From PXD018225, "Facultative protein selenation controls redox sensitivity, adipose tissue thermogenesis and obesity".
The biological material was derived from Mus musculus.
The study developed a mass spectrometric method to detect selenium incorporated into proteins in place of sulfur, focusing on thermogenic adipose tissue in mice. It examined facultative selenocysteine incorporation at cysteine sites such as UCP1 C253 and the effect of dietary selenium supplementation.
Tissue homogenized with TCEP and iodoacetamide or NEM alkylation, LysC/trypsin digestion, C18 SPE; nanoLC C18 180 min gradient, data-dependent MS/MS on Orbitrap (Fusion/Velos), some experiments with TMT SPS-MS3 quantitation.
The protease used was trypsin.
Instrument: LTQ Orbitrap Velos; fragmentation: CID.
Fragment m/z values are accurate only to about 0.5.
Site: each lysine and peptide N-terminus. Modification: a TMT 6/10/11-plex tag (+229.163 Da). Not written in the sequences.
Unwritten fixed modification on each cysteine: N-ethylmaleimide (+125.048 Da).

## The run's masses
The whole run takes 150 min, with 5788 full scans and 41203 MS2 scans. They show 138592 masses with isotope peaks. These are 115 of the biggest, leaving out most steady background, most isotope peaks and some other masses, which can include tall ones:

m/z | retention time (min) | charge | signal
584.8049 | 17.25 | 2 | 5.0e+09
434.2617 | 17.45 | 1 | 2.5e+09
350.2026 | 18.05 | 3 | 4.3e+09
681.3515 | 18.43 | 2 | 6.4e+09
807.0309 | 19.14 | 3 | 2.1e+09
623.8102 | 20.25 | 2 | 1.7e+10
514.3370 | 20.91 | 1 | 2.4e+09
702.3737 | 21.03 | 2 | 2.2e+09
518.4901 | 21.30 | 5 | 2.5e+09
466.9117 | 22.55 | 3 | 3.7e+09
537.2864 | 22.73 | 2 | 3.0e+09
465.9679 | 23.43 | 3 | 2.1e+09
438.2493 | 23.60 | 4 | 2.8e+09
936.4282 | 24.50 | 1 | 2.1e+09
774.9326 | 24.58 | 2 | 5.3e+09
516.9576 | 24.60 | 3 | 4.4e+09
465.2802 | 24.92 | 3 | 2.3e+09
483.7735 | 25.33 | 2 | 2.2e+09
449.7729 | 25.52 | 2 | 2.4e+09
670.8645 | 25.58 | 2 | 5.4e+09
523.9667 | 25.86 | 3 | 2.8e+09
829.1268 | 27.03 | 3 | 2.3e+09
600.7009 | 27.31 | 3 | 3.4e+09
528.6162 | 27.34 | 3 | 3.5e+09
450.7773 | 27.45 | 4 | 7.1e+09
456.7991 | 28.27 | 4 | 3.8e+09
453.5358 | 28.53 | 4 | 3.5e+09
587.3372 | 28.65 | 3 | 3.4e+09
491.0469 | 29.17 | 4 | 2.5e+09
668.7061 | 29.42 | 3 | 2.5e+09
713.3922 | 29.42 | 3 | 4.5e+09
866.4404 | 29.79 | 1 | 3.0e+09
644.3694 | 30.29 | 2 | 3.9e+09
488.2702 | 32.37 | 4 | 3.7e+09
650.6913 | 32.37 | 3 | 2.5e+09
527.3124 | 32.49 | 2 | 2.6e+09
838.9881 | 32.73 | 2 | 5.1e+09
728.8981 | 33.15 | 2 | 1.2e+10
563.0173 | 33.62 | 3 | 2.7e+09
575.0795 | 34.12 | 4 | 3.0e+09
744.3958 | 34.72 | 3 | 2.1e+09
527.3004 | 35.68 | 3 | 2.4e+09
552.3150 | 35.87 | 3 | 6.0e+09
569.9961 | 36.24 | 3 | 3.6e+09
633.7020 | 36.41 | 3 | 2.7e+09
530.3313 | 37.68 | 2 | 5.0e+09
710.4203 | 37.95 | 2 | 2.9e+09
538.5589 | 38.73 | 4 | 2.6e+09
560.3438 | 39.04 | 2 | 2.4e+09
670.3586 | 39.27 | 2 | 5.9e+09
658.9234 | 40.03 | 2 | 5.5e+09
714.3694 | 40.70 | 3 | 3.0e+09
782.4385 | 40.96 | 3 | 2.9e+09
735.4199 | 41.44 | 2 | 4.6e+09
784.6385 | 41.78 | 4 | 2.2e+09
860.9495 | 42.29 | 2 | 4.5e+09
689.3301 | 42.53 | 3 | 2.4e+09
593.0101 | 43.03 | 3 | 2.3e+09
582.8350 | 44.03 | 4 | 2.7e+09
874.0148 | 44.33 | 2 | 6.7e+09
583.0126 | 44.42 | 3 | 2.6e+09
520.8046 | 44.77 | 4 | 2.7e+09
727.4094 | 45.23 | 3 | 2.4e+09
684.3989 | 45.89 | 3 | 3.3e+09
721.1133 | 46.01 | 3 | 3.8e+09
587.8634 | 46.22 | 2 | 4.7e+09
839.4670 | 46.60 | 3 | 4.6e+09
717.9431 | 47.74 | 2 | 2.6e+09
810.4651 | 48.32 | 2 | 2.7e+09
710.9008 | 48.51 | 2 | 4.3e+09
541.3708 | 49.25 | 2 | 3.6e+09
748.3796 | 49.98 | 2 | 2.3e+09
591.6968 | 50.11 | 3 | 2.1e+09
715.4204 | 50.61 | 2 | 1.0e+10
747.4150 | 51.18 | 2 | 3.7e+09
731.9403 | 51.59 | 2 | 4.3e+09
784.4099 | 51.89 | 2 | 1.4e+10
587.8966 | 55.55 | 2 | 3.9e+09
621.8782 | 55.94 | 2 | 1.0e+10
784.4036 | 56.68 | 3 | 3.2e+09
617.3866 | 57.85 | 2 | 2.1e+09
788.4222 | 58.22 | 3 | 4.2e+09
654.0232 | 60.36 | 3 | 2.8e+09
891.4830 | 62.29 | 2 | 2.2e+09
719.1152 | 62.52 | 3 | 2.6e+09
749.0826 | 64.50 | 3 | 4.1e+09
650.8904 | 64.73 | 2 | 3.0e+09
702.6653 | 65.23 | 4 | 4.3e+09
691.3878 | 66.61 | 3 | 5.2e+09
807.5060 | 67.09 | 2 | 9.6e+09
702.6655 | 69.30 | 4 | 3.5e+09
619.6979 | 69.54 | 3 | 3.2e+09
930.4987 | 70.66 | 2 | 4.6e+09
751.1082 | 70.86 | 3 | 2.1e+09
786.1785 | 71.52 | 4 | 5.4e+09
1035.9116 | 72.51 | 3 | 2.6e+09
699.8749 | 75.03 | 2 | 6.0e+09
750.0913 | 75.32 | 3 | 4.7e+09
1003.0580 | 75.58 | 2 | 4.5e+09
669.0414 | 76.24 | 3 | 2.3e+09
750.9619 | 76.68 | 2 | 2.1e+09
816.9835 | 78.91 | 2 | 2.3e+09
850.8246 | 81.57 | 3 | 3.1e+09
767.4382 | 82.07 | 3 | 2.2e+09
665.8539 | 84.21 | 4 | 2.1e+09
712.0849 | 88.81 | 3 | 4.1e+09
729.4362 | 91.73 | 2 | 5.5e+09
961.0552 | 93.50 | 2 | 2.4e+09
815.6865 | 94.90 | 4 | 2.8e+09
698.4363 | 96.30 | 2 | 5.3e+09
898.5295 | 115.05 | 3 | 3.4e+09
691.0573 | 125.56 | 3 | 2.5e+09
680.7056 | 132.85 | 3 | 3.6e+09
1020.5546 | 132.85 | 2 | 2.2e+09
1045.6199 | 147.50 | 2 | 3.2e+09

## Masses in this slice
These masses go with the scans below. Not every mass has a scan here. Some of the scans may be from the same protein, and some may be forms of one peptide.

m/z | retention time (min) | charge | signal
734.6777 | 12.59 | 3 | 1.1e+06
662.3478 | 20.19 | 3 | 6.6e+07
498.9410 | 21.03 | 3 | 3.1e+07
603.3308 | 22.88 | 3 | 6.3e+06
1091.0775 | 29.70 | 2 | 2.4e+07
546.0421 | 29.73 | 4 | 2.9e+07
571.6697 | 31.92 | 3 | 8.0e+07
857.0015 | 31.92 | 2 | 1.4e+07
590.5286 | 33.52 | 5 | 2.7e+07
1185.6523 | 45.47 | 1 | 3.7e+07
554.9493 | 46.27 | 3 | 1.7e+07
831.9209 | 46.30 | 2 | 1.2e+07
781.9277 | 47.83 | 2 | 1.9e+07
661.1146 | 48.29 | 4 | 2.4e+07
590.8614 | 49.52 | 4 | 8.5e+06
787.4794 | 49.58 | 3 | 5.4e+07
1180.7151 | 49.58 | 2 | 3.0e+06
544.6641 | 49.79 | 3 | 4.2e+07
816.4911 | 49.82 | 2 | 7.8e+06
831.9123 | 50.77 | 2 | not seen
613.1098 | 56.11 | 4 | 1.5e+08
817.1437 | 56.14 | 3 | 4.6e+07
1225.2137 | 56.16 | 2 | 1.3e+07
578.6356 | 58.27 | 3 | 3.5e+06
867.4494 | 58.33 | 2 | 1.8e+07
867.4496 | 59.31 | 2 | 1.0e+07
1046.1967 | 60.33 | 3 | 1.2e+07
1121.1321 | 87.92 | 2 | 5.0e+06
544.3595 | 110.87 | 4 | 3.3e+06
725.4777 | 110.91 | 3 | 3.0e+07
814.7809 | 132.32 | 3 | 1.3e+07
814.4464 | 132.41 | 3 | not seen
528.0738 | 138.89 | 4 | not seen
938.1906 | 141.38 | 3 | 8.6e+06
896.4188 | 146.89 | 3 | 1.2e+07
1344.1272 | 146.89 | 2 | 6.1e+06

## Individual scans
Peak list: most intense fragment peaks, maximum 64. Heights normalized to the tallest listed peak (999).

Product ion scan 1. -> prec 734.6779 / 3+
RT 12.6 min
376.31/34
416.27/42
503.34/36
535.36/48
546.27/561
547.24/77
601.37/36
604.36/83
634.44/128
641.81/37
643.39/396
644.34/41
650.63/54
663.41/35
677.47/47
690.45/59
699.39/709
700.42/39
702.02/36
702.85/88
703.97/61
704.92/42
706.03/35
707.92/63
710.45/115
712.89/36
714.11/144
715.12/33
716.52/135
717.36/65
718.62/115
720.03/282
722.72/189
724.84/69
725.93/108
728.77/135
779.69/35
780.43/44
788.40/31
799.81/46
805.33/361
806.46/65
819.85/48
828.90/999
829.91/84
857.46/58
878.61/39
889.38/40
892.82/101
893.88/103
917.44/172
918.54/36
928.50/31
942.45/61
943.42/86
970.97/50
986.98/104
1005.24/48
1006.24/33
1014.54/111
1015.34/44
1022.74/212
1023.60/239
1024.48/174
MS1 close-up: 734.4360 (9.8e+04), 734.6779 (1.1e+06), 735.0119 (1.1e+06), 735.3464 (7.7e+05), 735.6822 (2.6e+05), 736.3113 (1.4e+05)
Peptide call: SVSTPSEAGSQDSGDGAVGSR plus a sodium ion in place of a proton (+21.982 Da), site not determined (90%)
Peak identities: 416.27 (b2), 503.34 (b3), 546.27 (y6), 547.24 (y6 13C), 604.36 (b4), 634.44 (y14-H2O²⁺), 643.39 (y14²⁺), 699.39 (b12²⁺), 707.92 (y15²⁺), 728.77 (prec-H2O³⁺), 799.81 (y17²⁺), 805.33 (y9), 806.46 (y9 13C), 828.90 (b15²⁺), 892.82 (b17²⁺), 893.88 (y19²⁺), 917.44 (b7), 918.54 (b7 13C), 943.42 (y20²⁺), 1014.54 (b20²⁺)

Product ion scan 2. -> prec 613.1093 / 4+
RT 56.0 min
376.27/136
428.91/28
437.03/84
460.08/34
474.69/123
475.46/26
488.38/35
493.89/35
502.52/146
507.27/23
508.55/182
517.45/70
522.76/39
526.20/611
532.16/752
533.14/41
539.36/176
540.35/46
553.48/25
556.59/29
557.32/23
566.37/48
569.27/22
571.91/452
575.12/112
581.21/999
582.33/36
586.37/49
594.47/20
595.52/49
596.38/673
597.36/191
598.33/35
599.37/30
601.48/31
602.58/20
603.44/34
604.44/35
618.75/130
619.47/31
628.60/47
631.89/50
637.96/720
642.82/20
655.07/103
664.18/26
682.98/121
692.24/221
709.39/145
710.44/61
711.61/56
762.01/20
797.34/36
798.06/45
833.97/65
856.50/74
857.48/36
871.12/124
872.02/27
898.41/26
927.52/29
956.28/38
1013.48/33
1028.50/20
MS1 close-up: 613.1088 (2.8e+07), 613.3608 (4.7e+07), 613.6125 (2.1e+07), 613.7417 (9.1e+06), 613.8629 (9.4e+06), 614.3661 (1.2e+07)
Peptide call: DDASKPVHLTAFLGYK (99%)
Peak identities: 376.27 (y1), 437.03 (b8³⁺), 474.69 (b9³⁺), 508.55 (b10³⁺), 532.16 (b11³⁺), 539.36 (y2), 540.35 (y2 13C), 581.21 (b12³⁺), 596.38 (y3), 597.36 (y3 13C), 618.75 (b13³⁺), 637.96 (b14³⁺), 655.07 (b8²⁺), 692.24 (b15³⁺), 709.39 (y4), 710.44 (y4 13C), 762.01 (b10²⁺), 856.50 (y5), 857.48 (y5 13C), 871.12 (b12²⁺)

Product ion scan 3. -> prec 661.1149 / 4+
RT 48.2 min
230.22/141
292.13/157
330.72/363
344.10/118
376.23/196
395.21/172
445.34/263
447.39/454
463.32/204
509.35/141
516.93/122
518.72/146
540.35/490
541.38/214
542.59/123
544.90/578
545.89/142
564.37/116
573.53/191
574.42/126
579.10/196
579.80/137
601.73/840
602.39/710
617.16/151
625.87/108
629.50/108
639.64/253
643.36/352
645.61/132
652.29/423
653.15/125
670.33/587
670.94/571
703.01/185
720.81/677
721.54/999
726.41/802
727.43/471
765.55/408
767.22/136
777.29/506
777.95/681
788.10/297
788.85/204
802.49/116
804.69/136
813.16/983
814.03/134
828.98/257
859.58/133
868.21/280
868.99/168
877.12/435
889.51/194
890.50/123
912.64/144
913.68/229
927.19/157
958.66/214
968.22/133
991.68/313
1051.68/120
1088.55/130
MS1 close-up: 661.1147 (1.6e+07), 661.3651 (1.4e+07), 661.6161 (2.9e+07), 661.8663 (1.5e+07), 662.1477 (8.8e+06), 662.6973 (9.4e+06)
Peptide call: NPVWYQALTHGLNEEQRK (99%)
Peak identities: 330.72 (y3²⁺), 344.10 (b1), 376.23 (y1), 395.21 (y4²⁺), 447.39 (y9³⁺), 516.93 (y6²⁺), 540.35 (b3), 541.38 (b3 13C), 573.53 (y7²⁺), 639.64 (y14³⁺), 652.29 (b9²⁺), 670.33 (y9²⁺), 720.81 (y10²⁺ or b10²⁺), 726.41 (b4), 727.43 (b4 13C), 777.29 (y11²⁺), 813.16 (y12²⁺), 877.12 (y13²⁺), 889.51 (b5), 890.50 (b5 13C), 927.19 (b14²⁺), 958.66 (y14²⁺), 991.68 (b15²⁺), 1051.68 (y15²⁺), 1088.55 (b7)

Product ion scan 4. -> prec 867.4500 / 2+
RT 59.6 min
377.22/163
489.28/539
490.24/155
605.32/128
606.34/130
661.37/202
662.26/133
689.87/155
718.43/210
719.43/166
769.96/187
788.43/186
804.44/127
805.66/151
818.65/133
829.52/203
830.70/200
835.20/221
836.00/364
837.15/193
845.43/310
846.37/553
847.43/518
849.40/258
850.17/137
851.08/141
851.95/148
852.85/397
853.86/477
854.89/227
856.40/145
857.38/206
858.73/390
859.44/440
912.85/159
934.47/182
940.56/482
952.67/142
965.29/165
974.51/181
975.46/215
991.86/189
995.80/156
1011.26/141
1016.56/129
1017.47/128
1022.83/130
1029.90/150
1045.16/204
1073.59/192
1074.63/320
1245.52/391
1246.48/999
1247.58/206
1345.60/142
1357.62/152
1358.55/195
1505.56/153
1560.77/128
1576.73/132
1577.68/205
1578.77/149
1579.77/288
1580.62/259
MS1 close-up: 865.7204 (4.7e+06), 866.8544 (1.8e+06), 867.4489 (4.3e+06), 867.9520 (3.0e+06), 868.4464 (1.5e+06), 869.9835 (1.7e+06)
Peptide call: FCIQQVGDVTNR (99%)
Peak identities: 377.22 (b1), 489.28 (y4), 490.24 (y4 13C), 605.32 (b2), 661.37 (y6), 718.43 (b3), 829.52 (b4-NH3), 846.37 (b4), 858.73 (prec-H2O²⁺), 974.51 (b5), 1016.56 (y9), 1073.59 (b6), 1245.52 (b8), 1357.62 (y11)

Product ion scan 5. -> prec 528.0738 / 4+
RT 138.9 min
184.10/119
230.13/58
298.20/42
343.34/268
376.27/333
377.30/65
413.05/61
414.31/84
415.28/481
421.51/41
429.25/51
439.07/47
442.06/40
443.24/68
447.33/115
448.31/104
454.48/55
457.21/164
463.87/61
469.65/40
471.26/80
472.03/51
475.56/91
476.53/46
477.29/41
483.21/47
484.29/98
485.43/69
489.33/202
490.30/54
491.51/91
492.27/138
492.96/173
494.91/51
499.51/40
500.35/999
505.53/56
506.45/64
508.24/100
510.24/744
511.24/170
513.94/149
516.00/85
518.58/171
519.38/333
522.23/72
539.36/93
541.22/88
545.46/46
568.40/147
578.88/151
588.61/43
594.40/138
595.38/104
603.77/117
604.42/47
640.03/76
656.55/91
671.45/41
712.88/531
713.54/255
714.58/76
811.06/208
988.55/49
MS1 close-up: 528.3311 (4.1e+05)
Peptide call: SPLVAAMQHFLPVLK (98%)
Peak identities: 343.34 (y4²⁺), 376.27 (y1), 377.30 (y1 13C), 414.31 (b2), 471.26 (y2-H2O), 489.33 (y2), 490.30 (y2 13C), 588.61 (y3), 656.55 (b10²⁺), 671.45 (y9²⁺), 712.88 (b11²⁺), 811.06 (b13²⁺)

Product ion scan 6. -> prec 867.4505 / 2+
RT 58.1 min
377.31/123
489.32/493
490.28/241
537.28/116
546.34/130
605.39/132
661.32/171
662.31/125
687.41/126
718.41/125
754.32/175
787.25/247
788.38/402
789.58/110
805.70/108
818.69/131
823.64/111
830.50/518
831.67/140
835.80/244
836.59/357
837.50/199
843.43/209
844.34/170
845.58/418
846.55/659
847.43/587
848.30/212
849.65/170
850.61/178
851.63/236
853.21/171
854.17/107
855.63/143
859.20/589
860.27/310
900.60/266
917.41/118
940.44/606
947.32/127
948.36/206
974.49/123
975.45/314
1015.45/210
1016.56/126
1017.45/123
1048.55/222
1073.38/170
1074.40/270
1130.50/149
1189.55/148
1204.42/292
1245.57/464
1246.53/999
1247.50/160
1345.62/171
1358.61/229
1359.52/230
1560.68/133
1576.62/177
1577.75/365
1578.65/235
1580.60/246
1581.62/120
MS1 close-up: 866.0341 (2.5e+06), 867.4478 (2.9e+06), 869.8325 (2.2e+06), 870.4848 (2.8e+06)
Same precursor as scan 4, but 2 min earlier. The peaks in common include that scan's b1, b2, b3, b4, b5, b8, y4 and y6.
Peptide call: FCIQQVGDVTNR (99%)
Peak identities: 377.31 (b1), 489.32 (y4), 605.39 (b2), 661.32 (y6), 718.41 (b3), 846.55 (b4), 974.49 (b5), 1130.50 (b7), 1245.57 (b8)

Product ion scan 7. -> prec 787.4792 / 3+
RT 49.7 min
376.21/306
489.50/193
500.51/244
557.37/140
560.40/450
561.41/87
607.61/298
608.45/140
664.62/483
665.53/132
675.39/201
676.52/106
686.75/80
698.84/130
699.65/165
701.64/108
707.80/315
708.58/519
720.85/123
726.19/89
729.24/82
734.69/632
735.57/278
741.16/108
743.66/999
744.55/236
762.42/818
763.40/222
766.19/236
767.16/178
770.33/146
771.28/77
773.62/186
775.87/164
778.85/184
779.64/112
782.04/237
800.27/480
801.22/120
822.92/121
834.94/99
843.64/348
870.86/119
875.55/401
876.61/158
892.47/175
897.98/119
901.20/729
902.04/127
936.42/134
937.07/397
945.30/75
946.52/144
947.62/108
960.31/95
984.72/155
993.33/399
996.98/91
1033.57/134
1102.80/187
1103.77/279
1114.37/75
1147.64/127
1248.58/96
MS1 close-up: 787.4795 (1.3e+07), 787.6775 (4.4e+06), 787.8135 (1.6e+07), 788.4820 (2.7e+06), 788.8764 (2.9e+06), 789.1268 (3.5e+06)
Peptide call: KGNIQLTNSAISDALK (99%)
Peak identities: 376.21 (y1), 500.51 (b5²⁺), 560.40 (y3), 561.41 (y3 13C), 607.61 (b7²⁺), 664.62 (b8²⁺), 675.39 (y4), 676.52 (y4 13C), 707.80 (b9²⁺), 743.66 (b10²⁺), 762.42 (y5), 763.40 (y5 13C), 800.27 (b11²⁺), 843.64 (b12²⁺), 875.55 (y6), 876.61 (y6 13C), 901.20 (b13²⁺), 936.42 (b14²⁺), 946.52 (y7), 947.62 (y7 13C), 993.33 (b15²⁺), 1033.57 (y8), 1147.64 (y9), 1248.58 (y10)

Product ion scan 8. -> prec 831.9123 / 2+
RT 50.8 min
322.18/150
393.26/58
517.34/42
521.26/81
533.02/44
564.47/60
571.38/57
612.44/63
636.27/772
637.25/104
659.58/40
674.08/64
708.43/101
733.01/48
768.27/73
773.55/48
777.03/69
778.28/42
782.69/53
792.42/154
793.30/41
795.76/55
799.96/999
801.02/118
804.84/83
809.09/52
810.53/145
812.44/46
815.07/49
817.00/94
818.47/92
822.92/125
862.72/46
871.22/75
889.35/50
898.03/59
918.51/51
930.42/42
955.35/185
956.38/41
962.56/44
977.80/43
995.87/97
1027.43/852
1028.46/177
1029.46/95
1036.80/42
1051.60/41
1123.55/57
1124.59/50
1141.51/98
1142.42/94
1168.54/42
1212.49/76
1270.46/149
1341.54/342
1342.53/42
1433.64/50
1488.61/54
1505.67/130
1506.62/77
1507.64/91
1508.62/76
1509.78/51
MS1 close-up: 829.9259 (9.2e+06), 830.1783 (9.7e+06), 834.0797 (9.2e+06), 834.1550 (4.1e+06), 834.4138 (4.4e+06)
Peptide call: YQDGVYWAEFR (99%)
Peak identities: 322.18 (y2), 393.26 (b1), 521.26 (b2), 636.27 (b3), 637.25 (b3 13C), 708.43 (y5), 792.42 (b5), 793.30 (b5 13C), 822.92 (prec-H2O²⁺), 955.35 (b6), 956.38 (b6 13C), 1027.43 (y8), 1028.46 (y8 13C), 1123.55 (b7-H2O), 1124.59 (b7-H2O 13C), 1141.51 (b7), 1212.49 (b8), 1270.46 (y10), 1341.54 (b9), 1342.53 (b9 13C), 1488.61 (b10)

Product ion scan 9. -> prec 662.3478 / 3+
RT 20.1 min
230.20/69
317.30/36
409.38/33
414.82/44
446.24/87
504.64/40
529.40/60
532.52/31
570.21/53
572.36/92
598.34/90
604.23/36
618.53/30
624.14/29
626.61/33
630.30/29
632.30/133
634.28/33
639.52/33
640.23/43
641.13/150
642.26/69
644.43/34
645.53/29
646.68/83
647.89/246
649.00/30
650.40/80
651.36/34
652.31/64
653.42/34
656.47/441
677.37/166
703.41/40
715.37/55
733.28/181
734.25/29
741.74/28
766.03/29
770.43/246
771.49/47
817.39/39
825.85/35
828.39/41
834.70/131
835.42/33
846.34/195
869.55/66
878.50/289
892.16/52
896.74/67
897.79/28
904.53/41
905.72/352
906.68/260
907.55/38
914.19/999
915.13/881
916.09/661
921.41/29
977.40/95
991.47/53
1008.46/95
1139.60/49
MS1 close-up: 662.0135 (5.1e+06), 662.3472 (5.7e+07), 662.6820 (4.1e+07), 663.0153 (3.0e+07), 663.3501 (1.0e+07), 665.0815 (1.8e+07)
Peptide call: SEGETIMSSNMGKR (99%)
Peak identities: 446.24 (b2), 504.64 (y7²⁺), 570.21 (y8²⁺), 572.36 (y3-NH3), 604.23 (a4), 632.30 (b4), 656.47 (prec-H2O³⁺), 677.37 (y10²⁺), 715.37 (b5-H2O), 733.28 (b5), 734.25 (b5 13C), 741.74 (y11²⁺), 770.43 (y12²⁺), 817.39 (y5-NH3), 828.39 (b6-H2O), 834.70 (y13²⁺), 846.34 (b6), 905.72 (b13²⁺), 921.41 (y6), 977.40 (b7), 991.47 (y7-NH3), 1008.46 (y7), 1139.60 (y8)

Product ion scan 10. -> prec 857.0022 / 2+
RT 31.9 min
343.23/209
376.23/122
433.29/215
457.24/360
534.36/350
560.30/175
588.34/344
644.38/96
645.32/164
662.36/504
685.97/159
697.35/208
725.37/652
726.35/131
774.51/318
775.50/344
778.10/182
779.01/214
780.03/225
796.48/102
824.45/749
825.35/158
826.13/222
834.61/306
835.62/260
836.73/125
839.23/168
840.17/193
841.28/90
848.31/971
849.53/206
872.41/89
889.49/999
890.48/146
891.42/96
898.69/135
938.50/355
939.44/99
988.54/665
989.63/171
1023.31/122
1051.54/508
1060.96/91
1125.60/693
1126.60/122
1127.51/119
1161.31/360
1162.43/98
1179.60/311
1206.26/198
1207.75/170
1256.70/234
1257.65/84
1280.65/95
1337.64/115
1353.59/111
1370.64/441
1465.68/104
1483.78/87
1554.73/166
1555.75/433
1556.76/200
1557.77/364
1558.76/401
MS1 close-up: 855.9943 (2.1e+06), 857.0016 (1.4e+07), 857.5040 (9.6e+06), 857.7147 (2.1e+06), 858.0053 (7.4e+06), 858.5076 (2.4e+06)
Peptide call: LNMHVNIQTGK (99%)
Peak identities: 343.23 (b1), 376.23 (y1), 433.29 (y2), 457.24 (b2), 534.36 (y3), 560.30 (a3), 588.34 (b3), 644.38 (y4-H2O), 645.32 (y4-NH3), 662.36 (y4), 685.97 (y10²⁺), 697.35 (a4), 725.37 (b4), 726.35 (b4 13C), 775.50 (y5), 796.48 (a5), 824.45 (b5), 825.35 (b5 13C), 848.31 (prec-H2O²⁺), 889.49 (y6), 890.48 (y6 13C), 938.50 (b6), 939.44 (b6 13C), 988.54 (y7), 989.63 (y7 13C), 1051.54 (b7), 1125.60 (y8), 1126.60 (y8 13C), 1179.60 (b8), 1256.70 (y9), 1257.65 (y9 13C), 1280.65 (b9), 1337.64 (b10), 1370.64 (y10)

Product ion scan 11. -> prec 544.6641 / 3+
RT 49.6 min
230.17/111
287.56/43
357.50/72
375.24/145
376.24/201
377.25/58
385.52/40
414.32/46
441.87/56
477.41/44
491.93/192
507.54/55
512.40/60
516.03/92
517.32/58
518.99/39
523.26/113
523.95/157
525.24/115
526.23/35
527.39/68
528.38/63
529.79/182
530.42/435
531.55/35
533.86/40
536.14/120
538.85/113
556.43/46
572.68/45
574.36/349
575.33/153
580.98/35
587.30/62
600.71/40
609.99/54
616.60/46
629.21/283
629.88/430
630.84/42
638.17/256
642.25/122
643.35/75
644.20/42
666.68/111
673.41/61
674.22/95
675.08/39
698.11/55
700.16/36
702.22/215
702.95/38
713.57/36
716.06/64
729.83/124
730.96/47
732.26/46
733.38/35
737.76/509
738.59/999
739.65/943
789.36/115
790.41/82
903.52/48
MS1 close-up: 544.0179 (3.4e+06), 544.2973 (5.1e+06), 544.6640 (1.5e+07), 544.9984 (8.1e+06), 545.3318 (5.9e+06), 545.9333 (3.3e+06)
Peptide call: AICFLRPTK (99%)
Peak identities: 376.24 (y1), 377.25 (y1 13C), 414.32 (b2), 477.41 (y2), 529.79 (b6²⁺), 538.85 (prec-H2O³⁺), 556.43 (y3-H2O), 574.36 (y3), 575.33 (y3 13C), 609.99 (y7²⁺), 629.21 (b8²⁺), 642.25 (b3), 666.68 (y8²⁺), 789.36 (b4)

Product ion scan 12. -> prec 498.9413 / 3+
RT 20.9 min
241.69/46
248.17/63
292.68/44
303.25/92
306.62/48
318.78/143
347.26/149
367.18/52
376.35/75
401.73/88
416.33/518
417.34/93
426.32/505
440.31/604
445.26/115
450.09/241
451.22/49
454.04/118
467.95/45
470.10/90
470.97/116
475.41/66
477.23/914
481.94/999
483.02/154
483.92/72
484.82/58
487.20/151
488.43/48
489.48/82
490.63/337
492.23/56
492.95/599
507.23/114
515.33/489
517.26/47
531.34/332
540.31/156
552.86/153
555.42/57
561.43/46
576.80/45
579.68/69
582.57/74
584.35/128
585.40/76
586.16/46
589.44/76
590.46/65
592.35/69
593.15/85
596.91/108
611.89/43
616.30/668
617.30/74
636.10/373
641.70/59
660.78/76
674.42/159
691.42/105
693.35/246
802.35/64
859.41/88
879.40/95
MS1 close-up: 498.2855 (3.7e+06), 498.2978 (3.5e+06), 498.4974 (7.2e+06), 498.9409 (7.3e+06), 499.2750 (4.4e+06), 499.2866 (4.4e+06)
Peptide call: HDPGGWTVIQR (99%)
Peak identities: 303.25 (y2), 318.78 (b4²⁺), 347.26 (b5²⁺), 367.18 (b1), 401.73 (y6²⁺), 416.33 (y3), 417.34 (y3 13C), 440.31 (b6²⁺), 481.94 (b7-H2O²⁺ or b2), 490.63 (b7²⁺), 492.95 (prec-H2O³⁺), 507.23 (y9²⁺), 515.33 (y4), 531.34 (b8-H2O²⁺), 540.31 (b8²⁺), 596.91 (b9²⁺), 616.30 (y5), 617.30 (y5 13C), 636.10 (b4), 660.78 (b10²⁺), 693.35 (b5), 802.35 (y6), 859.41 (y7), 879.40 (b6)

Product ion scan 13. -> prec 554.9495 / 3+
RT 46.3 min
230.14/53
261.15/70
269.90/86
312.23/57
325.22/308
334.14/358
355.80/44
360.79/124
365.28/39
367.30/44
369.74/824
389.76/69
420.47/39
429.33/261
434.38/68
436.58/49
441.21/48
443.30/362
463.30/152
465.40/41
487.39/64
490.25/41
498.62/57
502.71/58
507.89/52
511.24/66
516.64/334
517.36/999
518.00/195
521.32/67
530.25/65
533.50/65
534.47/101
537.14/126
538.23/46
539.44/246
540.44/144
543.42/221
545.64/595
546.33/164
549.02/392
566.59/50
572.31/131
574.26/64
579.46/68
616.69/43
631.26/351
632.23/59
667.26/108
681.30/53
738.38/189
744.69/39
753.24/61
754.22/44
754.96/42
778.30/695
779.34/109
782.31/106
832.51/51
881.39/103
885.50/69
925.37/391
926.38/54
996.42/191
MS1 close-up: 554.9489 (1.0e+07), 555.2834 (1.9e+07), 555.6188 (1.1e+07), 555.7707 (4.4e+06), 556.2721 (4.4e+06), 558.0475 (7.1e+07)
Peptide call: HATQAFFDCLR (99%)
Peak identities: 334.14 (b4²⁺), 360.79 (b5-H2O²⁺), 367.30 (b1), 369.74 (b5²⁺), 389.76 (y5²⁺), 443.30 (b6²⁺), 463.30 (y6²⁺), 498.62 (y7²⁺), 511.24 (a3), 516.64 (b7²⁺), 521.32 (b3-H2O), 549.02 (prec-H2O³⁺), 574.26 (b8²⁺), 631.26 (y4), 632.23 (y4 13C), 667.26 (b4), 738.38 (b5), 778.30 (y5), 779.34 (y5 13C), 885.50 (b6), 925.37 (y6), 926.38 (y6 13C), 996.42 (y7)

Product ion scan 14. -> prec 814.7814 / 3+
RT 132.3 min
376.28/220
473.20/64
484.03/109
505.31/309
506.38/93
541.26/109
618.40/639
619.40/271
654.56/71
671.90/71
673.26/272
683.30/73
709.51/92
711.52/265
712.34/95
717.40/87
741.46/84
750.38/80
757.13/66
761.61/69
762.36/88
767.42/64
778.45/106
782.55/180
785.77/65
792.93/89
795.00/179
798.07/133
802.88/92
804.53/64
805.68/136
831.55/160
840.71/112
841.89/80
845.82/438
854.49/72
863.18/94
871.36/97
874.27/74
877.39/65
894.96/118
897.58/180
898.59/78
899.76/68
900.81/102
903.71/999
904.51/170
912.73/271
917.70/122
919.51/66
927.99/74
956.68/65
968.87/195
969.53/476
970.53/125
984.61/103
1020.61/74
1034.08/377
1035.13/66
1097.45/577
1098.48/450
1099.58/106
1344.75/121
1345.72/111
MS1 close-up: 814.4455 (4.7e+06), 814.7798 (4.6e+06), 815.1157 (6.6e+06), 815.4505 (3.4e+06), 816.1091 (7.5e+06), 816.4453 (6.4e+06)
Peptide call: QNFMFSLPNITDSVIEK with an M+1 precursor (98%)
Peak identities: 376.28 (y1), 505.31 (y2), 506.38 (y2 13C), 618.40 (y3), 673.26 (y10²⁺), 711.52 (b10²⁺), 717.40 (y4), 750.38 (b4), 762.36 (b11²⁺), 804.53 (y5), 863.18 (b13²⁺), 897.58 (b5), 898.59 (b5 13C), 903.71 (b14-H2O²⁺ or y14-NH3²⁺), 912.73 (b14²⁺), 919.51 (y6), 968.87 (b15²⁺), 984.61 (b6), 1020.61 (y7), 1097.45 (b7), 1098.48 (b7 13C), 1344.75 (y10), 1345.72 (y10 13C)

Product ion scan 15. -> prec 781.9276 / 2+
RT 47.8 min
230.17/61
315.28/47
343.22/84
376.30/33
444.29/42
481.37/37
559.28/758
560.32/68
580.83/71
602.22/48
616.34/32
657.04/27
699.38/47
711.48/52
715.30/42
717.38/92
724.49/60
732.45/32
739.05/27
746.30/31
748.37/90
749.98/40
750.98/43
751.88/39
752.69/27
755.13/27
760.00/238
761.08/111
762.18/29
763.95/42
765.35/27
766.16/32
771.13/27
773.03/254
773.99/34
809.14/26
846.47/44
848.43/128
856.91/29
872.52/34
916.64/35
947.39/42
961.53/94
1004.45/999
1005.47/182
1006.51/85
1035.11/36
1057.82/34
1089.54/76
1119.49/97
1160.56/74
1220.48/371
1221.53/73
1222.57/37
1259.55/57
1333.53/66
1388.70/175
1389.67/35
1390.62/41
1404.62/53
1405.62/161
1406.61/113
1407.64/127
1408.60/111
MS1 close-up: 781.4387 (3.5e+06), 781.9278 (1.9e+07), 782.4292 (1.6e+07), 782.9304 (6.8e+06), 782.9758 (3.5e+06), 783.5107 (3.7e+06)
Peptide call: ITDGTMLQAVER (99%)
Peak identities: 315.28 (a1), 343.22 (b1), 444.29 (b2), 559.28 (b3), 602.22 (y5), 616.34 (b4), 699.38 (b5-H2O), 715.30 (y6), 717.38 (b5), 773.03 (prec-H2O²⁺), 846.47 (y7), 848.43 (b6), 947.39 (y8), 961.53 (b7), 1004.45 (y9), 1005.47 (y9 13C), 1089.54 (b8), 1119.49 (y10), 1160.56 (b9), 1220.48 (y11), 1221.53 (y11 13C), 1259.55 (b10), 1388.70 (b11), 1389.67 (b11 13C)

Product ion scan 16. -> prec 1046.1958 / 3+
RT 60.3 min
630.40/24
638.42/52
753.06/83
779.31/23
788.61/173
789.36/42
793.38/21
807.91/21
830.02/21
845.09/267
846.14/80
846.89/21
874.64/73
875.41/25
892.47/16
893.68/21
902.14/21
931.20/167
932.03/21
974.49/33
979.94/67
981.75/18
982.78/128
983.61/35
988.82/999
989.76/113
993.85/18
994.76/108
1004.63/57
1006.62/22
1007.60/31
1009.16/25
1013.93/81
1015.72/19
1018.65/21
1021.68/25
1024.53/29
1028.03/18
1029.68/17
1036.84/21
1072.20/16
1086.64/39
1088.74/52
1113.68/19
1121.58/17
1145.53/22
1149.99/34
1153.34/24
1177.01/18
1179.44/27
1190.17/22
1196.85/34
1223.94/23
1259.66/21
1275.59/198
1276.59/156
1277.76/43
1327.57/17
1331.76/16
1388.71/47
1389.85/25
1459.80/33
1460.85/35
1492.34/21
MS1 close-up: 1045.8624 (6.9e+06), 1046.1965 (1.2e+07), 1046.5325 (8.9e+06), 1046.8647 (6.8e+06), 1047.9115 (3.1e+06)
Peptide call: unassigned

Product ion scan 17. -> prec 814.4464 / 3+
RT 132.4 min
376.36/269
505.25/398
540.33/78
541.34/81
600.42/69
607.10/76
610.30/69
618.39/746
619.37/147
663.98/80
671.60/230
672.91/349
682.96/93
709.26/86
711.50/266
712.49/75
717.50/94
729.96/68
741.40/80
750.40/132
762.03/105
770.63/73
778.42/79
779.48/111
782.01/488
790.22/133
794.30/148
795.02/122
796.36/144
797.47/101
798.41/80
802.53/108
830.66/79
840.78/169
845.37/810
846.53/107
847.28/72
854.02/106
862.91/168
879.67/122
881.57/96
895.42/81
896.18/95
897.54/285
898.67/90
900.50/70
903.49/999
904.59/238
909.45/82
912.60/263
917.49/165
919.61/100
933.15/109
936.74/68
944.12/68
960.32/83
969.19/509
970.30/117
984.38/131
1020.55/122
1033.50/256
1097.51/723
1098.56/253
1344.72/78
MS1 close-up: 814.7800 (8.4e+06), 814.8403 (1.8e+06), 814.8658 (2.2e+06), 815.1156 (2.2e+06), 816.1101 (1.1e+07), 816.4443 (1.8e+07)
Peptide call: QNFMFSLPNITDSVIEK (99%)
Peak identities: 376.36 (y1), 505.25 (y2), 600.42 (y3-H2O), 618.39 (y3), 663.98 (y10-H2O²⁺), 672.91 (y10²⁺), 711.50 (b10²⁺), 717.50 (y4), 750.40 (b4), 762.03 (b11²⁺), 854.02 (b13-H2O²⁺), 862.91 (b13²⁺), 897.54 (b5), 898.67 (b5 13C), 919.61 (y6), 969.19 (b15²⁺), 984.38 (b6), 1020.55 (y7), 1033.50 (b16²⁺ or y16-H2O²⁺), 1097.51 (b7), 1098.56 (b7 13C), 1344.72 (y10)

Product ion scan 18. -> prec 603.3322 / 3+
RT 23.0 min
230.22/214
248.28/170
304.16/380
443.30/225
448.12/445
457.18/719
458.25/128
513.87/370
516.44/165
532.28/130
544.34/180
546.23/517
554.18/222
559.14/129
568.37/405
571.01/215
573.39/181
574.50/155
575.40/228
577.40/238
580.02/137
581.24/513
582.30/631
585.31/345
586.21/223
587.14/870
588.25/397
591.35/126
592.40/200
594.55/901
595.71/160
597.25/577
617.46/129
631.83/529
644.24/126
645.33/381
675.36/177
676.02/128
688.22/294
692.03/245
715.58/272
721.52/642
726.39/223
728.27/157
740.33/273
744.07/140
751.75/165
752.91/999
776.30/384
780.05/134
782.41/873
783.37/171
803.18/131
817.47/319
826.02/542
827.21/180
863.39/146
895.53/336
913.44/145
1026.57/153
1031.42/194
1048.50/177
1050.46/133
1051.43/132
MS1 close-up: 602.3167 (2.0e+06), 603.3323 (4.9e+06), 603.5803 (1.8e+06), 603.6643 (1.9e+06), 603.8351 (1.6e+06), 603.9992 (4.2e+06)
Peptide call: SQVMTHLHVIEER (99%)
Peak identities: 304.16 (y2), 448.12 (y7²⁺), 457.18 (b6²⁺), 513.87 (b7²⁺), 544.34 (b3), 546.23 (y4), 573.39 (b8-H2O²⁺), 582.30 (b8²⁺), 597.25 (prec-H2O³⁺), 631.83 (b9²⁺), 645.33 (y5), 675.36 (b4), 744.07 (b11-H2O²⁺), 752.91 (b11²⁺), 776.30 (b5), 782.41 (y6), 783.37 (y6 13C), 817.47 (b12²⁺), 895.53 (y7), 913.44 (b6), 1026.57 (b7)

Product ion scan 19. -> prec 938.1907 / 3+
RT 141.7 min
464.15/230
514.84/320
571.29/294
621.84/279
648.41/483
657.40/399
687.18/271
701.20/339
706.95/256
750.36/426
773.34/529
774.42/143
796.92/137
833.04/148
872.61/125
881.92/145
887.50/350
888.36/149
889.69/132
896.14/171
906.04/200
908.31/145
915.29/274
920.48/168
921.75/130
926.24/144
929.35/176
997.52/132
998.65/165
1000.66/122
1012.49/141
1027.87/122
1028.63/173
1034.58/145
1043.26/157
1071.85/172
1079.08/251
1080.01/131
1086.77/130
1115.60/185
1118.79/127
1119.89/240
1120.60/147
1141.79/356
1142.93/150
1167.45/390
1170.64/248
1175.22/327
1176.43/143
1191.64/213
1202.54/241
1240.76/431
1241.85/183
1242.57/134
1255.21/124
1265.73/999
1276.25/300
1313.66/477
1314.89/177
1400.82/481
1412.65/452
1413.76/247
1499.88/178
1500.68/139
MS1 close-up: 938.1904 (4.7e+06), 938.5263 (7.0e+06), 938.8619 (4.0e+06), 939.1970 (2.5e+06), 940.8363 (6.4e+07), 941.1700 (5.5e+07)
Peptide call: SVASIGGNIITASPISDLNPVLMASR (99%)
Peak identities: 464.15 (y4), 514.84 (b9²⁺), 687.18 (b5), 701.20 (b13²⁺), 706.95 (y13²⁺), 750.36 (y14²⁺), 773.34 (y7), 774.42 (y7 13C), 796.92 (b15-H2O²⁺), 887.50 (y8), 888.36 (y8 13C), 915.29 (b8), 1028.63 (b9), 1115.60 (y10), 1118.79 (b21²⁺), 1119.89 (y22²⁺), 1141.79 (b10), 1142.93 (b10 13C), 1175.22 (b22²⁺), 1202.54 (y11), 1240.76 (b23²⁺), 1242.57 (b11), 1276.25 (b24²⁺), 1313.66 (b12), 1400.82 (b13), 1412.65 (y13), 1413.76 (y13 13C), 1499.88 (y14)

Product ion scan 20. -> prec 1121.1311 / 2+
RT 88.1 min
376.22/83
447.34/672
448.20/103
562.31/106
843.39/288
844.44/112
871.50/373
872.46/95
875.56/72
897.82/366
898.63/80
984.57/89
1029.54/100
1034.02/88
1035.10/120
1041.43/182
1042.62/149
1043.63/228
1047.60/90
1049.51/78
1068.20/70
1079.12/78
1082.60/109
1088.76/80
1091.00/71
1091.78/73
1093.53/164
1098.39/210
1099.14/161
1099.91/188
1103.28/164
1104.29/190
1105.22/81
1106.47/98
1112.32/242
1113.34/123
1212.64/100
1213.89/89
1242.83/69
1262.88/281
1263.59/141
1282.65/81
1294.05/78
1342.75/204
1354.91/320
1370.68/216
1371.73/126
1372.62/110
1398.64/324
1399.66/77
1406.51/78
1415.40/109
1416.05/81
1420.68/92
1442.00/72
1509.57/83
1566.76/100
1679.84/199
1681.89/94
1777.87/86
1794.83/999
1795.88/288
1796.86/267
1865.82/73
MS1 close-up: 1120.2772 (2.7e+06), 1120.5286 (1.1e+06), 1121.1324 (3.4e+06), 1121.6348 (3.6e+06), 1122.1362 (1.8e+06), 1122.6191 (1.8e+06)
Peptide call: RNTLEWCLPVIDAK (99%)
Peak identities: 376.22 (y1), 447.34 (y2), 448.20 (y2 13C), 562.31 (y3), 843.39 (b5), 844.44 (b5 13C), 871.50 (y6), 872.46 (y6 13C), 897.82 (b12²⁺), 984.57 (y7), 1029.54 (b6), 1112.32 (prec-H2O²⁺), 1212.64 (y8), 1370.68 (b8), 1371.73 (b8 13C), 1398.64 (y9), 1399.66 (y9 13C), 1566.76 (b10), 1679.84 (b11), 1777.87 (b12-NH3), 1794.83 (b12), 1795.88 (b12 13C), 1865.82 (b13)

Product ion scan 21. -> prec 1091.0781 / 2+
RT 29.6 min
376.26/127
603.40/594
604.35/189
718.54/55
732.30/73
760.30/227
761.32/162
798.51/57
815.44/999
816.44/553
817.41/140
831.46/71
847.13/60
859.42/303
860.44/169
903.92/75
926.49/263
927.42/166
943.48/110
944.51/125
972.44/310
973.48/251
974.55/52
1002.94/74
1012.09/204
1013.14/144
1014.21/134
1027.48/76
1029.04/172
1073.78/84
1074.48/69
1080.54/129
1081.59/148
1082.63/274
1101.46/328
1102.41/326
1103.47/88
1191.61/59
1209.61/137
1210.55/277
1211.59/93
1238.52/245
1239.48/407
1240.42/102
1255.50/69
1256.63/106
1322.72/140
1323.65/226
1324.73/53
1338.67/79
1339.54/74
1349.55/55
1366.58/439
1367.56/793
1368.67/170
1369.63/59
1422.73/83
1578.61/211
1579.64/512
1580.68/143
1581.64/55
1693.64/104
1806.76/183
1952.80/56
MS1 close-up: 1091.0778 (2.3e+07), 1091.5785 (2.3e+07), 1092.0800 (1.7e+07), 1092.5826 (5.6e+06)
Peptide call: SCSQVLEHQPDNIK (99%)
Peak identities: 376.26 (y1), 603.40 (y3), 604.35 (y3 13C), 718.54 (y4), 732.30 (a4), 760.30 (b4), 798.51 (y5-NH3), 815.44 (y5), 816.44 (y5 13C), 831.46 (a5), 859.42 (b5), 860.44 (b5 13C), 926.49 (y6-NH3), 927.42 (y6-NH3 13C), 943.48 (y6), 944.51 (a6), 972.44 (b6), 1080.54 (y7), 1101.46 (b7), 1191.61 (y8-H2O), 1209.61 (y8), 1210.55 (a8), 1238.52 (b8), 1322.72 (y9), 1338.67 (a9), 1349.55 (b9-NH3), 1366.58 (b9), 1578.61 (b11)

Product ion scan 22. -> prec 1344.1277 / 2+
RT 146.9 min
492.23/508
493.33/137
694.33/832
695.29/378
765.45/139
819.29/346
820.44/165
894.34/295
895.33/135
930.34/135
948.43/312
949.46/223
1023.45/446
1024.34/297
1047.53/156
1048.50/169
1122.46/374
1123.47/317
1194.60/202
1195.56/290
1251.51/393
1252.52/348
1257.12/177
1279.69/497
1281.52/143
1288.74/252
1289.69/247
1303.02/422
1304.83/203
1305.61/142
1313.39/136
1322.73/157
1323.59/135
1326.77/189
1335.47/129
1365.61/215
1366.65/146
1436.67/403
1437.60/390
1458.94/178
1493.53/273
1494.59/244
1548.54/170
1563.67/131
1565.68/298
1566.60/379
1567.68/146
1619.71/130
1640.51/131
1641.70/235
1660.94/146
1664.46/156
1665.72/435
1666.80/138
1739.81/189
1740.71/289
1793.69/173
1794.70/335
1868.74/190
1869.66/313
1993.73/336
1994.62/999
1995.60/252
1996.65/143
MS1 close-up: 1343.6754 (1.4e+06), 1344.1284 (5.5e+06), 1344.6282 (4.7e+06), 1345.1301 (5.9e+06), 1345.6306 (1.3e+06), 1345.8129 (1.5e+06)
Peptide call: FDSDAEEVENQFVESIEEWR (99%)
Peak identities: 492.23 (b2), 493.33 (b2 13C), 694.33 (b4), 695.29 (b4 13C), 765.45 (b5), 819.29 (y6), 820.44 (y6 13C), 894.34 (b6), 895.33 (b6 13C), 930.34 (y7-H2O), 948.43 (y7), 949.46 (y7 13C), 1023.45 (b7), 1024.34 (b7 13C), 1047.53 (y8), 1122.46 (b8), 1123.47 (b8 13C), 1194.60 (y9), 1251.51 (b9), 1252.52 (b9 13C), 1322.73 (y10), 1323.59 (y10 13C), 1365.61 (b10), 1366.65 (b10 13C), 1436.67 (y11), 1437.60 (y11 13C), 1493.53 (b11), 1494.59 (b11 13C), 1565.68 (y12), 1739.81 (b13), 1793.69 (y14), 1868.74 (b14), 1993.73 (y16)

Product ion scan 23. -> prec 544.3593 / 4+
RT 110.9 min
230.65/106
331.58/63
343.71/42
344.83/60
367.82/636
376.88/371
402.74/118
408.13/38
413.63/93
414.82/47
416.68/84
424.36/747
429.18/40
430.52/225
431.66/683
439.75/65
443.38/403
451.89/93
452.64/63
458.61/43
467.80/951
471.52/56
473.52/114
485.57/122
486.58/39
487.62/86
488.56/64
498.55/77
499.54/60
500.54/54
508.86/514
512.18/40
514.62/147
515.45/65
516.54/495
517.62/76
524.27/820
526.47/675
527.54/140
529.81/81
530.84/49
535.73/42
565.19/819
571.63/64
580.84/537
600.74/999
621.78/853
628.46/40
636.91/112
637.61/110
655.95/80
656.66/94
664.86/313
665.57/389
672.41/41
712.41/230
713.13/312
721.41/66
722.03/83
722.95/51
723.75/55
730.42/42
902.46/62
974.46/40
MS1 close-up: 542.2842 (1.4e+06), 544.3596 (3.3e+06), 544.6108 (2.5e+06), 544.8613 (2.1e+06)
Peptide call: TTQGLTALLLSLKK (95%)
Peak identities: 451.89 (b7²⁺), 565.19 (b9²⁺), 621.78 (b10²⁺), 636.91 (y7²⁺), 664.86 (b11²⁺), 672.41 (y8²⁺), 712.41 (b5-H2O or b12-H2O²⁺), 721.41 (b12²⁺), 730.42 (b5), 902.46 (b7)

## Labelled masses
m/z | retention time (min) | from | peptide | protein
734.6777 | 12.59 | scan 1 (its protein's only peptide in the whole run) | SVSTPSEAGSQDSGDGAVGSR with a sodium ion in place of a proton (+21.982 Da) (unlocalised) | Dync1i2 (rests on one peptide)
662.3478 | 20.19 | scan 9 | SEGETIMSSNMGKR | Arcn1
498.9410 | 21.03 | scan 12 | HDPGGWTVIQR | Angptl2
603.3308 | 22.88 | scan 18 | SQVMTHLHVIEER | Aplp2
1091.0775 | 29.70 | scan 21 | SCSQVLEHQPDNIK | Fkbp8 (or a close relative)
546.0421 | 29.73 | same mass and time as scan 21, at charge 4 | SCSQVLEHQPDNIK | Fkbp8 (or a close relative)
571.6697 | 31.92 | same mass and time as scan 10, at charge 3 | LNMHVNIQTGK | Aplp2
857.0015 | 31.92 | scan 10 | LNMHVNIQTGK | Aplp2
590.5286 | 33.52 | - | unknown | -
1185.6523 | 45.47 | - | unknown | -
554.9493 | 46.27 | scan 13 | HATQAFFDCLR | Dhrs7b
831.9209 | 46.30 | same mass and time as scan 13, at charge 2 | HATQAFFDCLR | Dhrs7b
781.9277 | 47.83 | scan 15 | ITDGTMLQAVER | Copg2
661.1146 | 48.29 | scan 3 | NPVWYQALTHGLNEEQRK | Ipo7
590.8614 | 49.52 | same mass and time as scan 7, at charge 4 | KGNIQLTNSAISDALK | Iigp1
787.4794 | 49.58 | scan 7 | KGNIQLTNSAISDALK | Iigp1
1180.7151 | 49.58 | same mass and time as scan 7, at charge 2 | KGNIQLTNSAISDALK | Iigp1
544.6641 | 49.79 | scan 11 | AICFLRPTK | Vps45
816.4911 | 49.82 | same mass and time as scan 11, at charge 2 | AICFLRPTK | Vps45
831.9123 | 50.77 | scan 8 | YQDGVYWAEFR | Angptl2 (or a close relative)
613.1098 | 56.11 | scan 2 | DDASKPVHLTAFLGYK | Rpl3
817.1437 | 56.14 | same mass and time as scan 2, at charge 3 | DDASKPVHLTAFLGYK | Rpl3
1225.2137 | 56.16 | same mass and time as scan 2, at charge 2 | DDASKPVHLTAFLGYK | Rpl3
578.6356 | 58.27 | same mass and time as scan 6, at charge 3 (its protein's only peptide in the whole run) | FCIQQVGDVTNR | Ptpra (rests on one peptide)
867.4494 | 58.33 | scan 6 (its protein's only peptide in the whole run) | FCIQQVGDVTNR | Ptpra (rests on one peptide)
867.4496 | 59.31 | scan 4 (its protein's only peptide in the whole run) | FCIQQVGDVTNR | Ptpra (rests on one peptide)
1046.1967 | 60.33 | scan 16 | unknown | -
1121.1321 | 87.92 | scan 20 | RNTLEWCLPVIDAK | Arcn1
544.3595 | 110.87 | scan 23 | TTQGLTALLLSLKK | Vps45
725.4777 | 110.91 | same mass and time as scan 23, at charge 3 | TTQGLTALLLSLKK | Vps45
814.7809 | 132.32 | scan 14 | QNFMFSLPNITDSVIEK with an M+1 precursor | a variant or close relative of Iigp1
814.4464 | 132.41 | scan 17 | QNFMFSLPNITDSVIEK | a variant or close relative of Iigp1
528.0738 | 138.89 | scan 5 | SPLVAAMQHFLPVLK | Ipo7
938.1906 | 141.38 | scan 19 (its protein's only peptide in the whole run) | SVASIGGNIITASPISDLNPVLMASR | Xdh (rests on one peptide)
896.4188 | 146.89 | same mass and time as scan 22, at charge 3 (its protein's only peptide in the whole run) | FDSDAEEVENQFVESIEEWR | Abhd5 (rests on one peptide)
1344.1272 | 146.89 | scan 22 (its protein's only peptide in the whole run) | FDSDAEEVENQFVESIEEWR | Abhd5 (rests on one peptide)

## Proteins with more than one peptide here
- Scans 3 and 5: 2 peptides of Importin-7 (Ipo7, Q9EPL8). These scans cover residues 168-182 and 973-990 of its 1038 residues.
- Scans 7, 14 and 17: 2 peptides of Interferon-inducible GTPase 1 (Iigp1, Q9QZ85) or of its close relatives.
- Scans 8 and 12: 2 peptides of Angiopoietin-related protein 2 (Angptl2, Q9R045). These scans cover residues 311-321 and 462-472 of its 493 residues. 1 of the peptides could also come from a close relative.
- Scans 9 and 20: 2 peptides of Coatomer subunit delta (Arcn1, Q5XJY5). These scans cover residues 244-257 and 435-448 of its 511 residues.
- Scans 10 and 18: 2 peptides of Amyloid beta precursor like protein 2 (Aplp2, Q06335). These scans cover residues 59-69 and 471-483 of its 707 residues.
- Scans 11 and 23: 2 peptides of Vacuolar protein sorting-associated protein 45 (Vps45, P97390). These scans cover residues 68-76 and 158-171 of its 570 residues.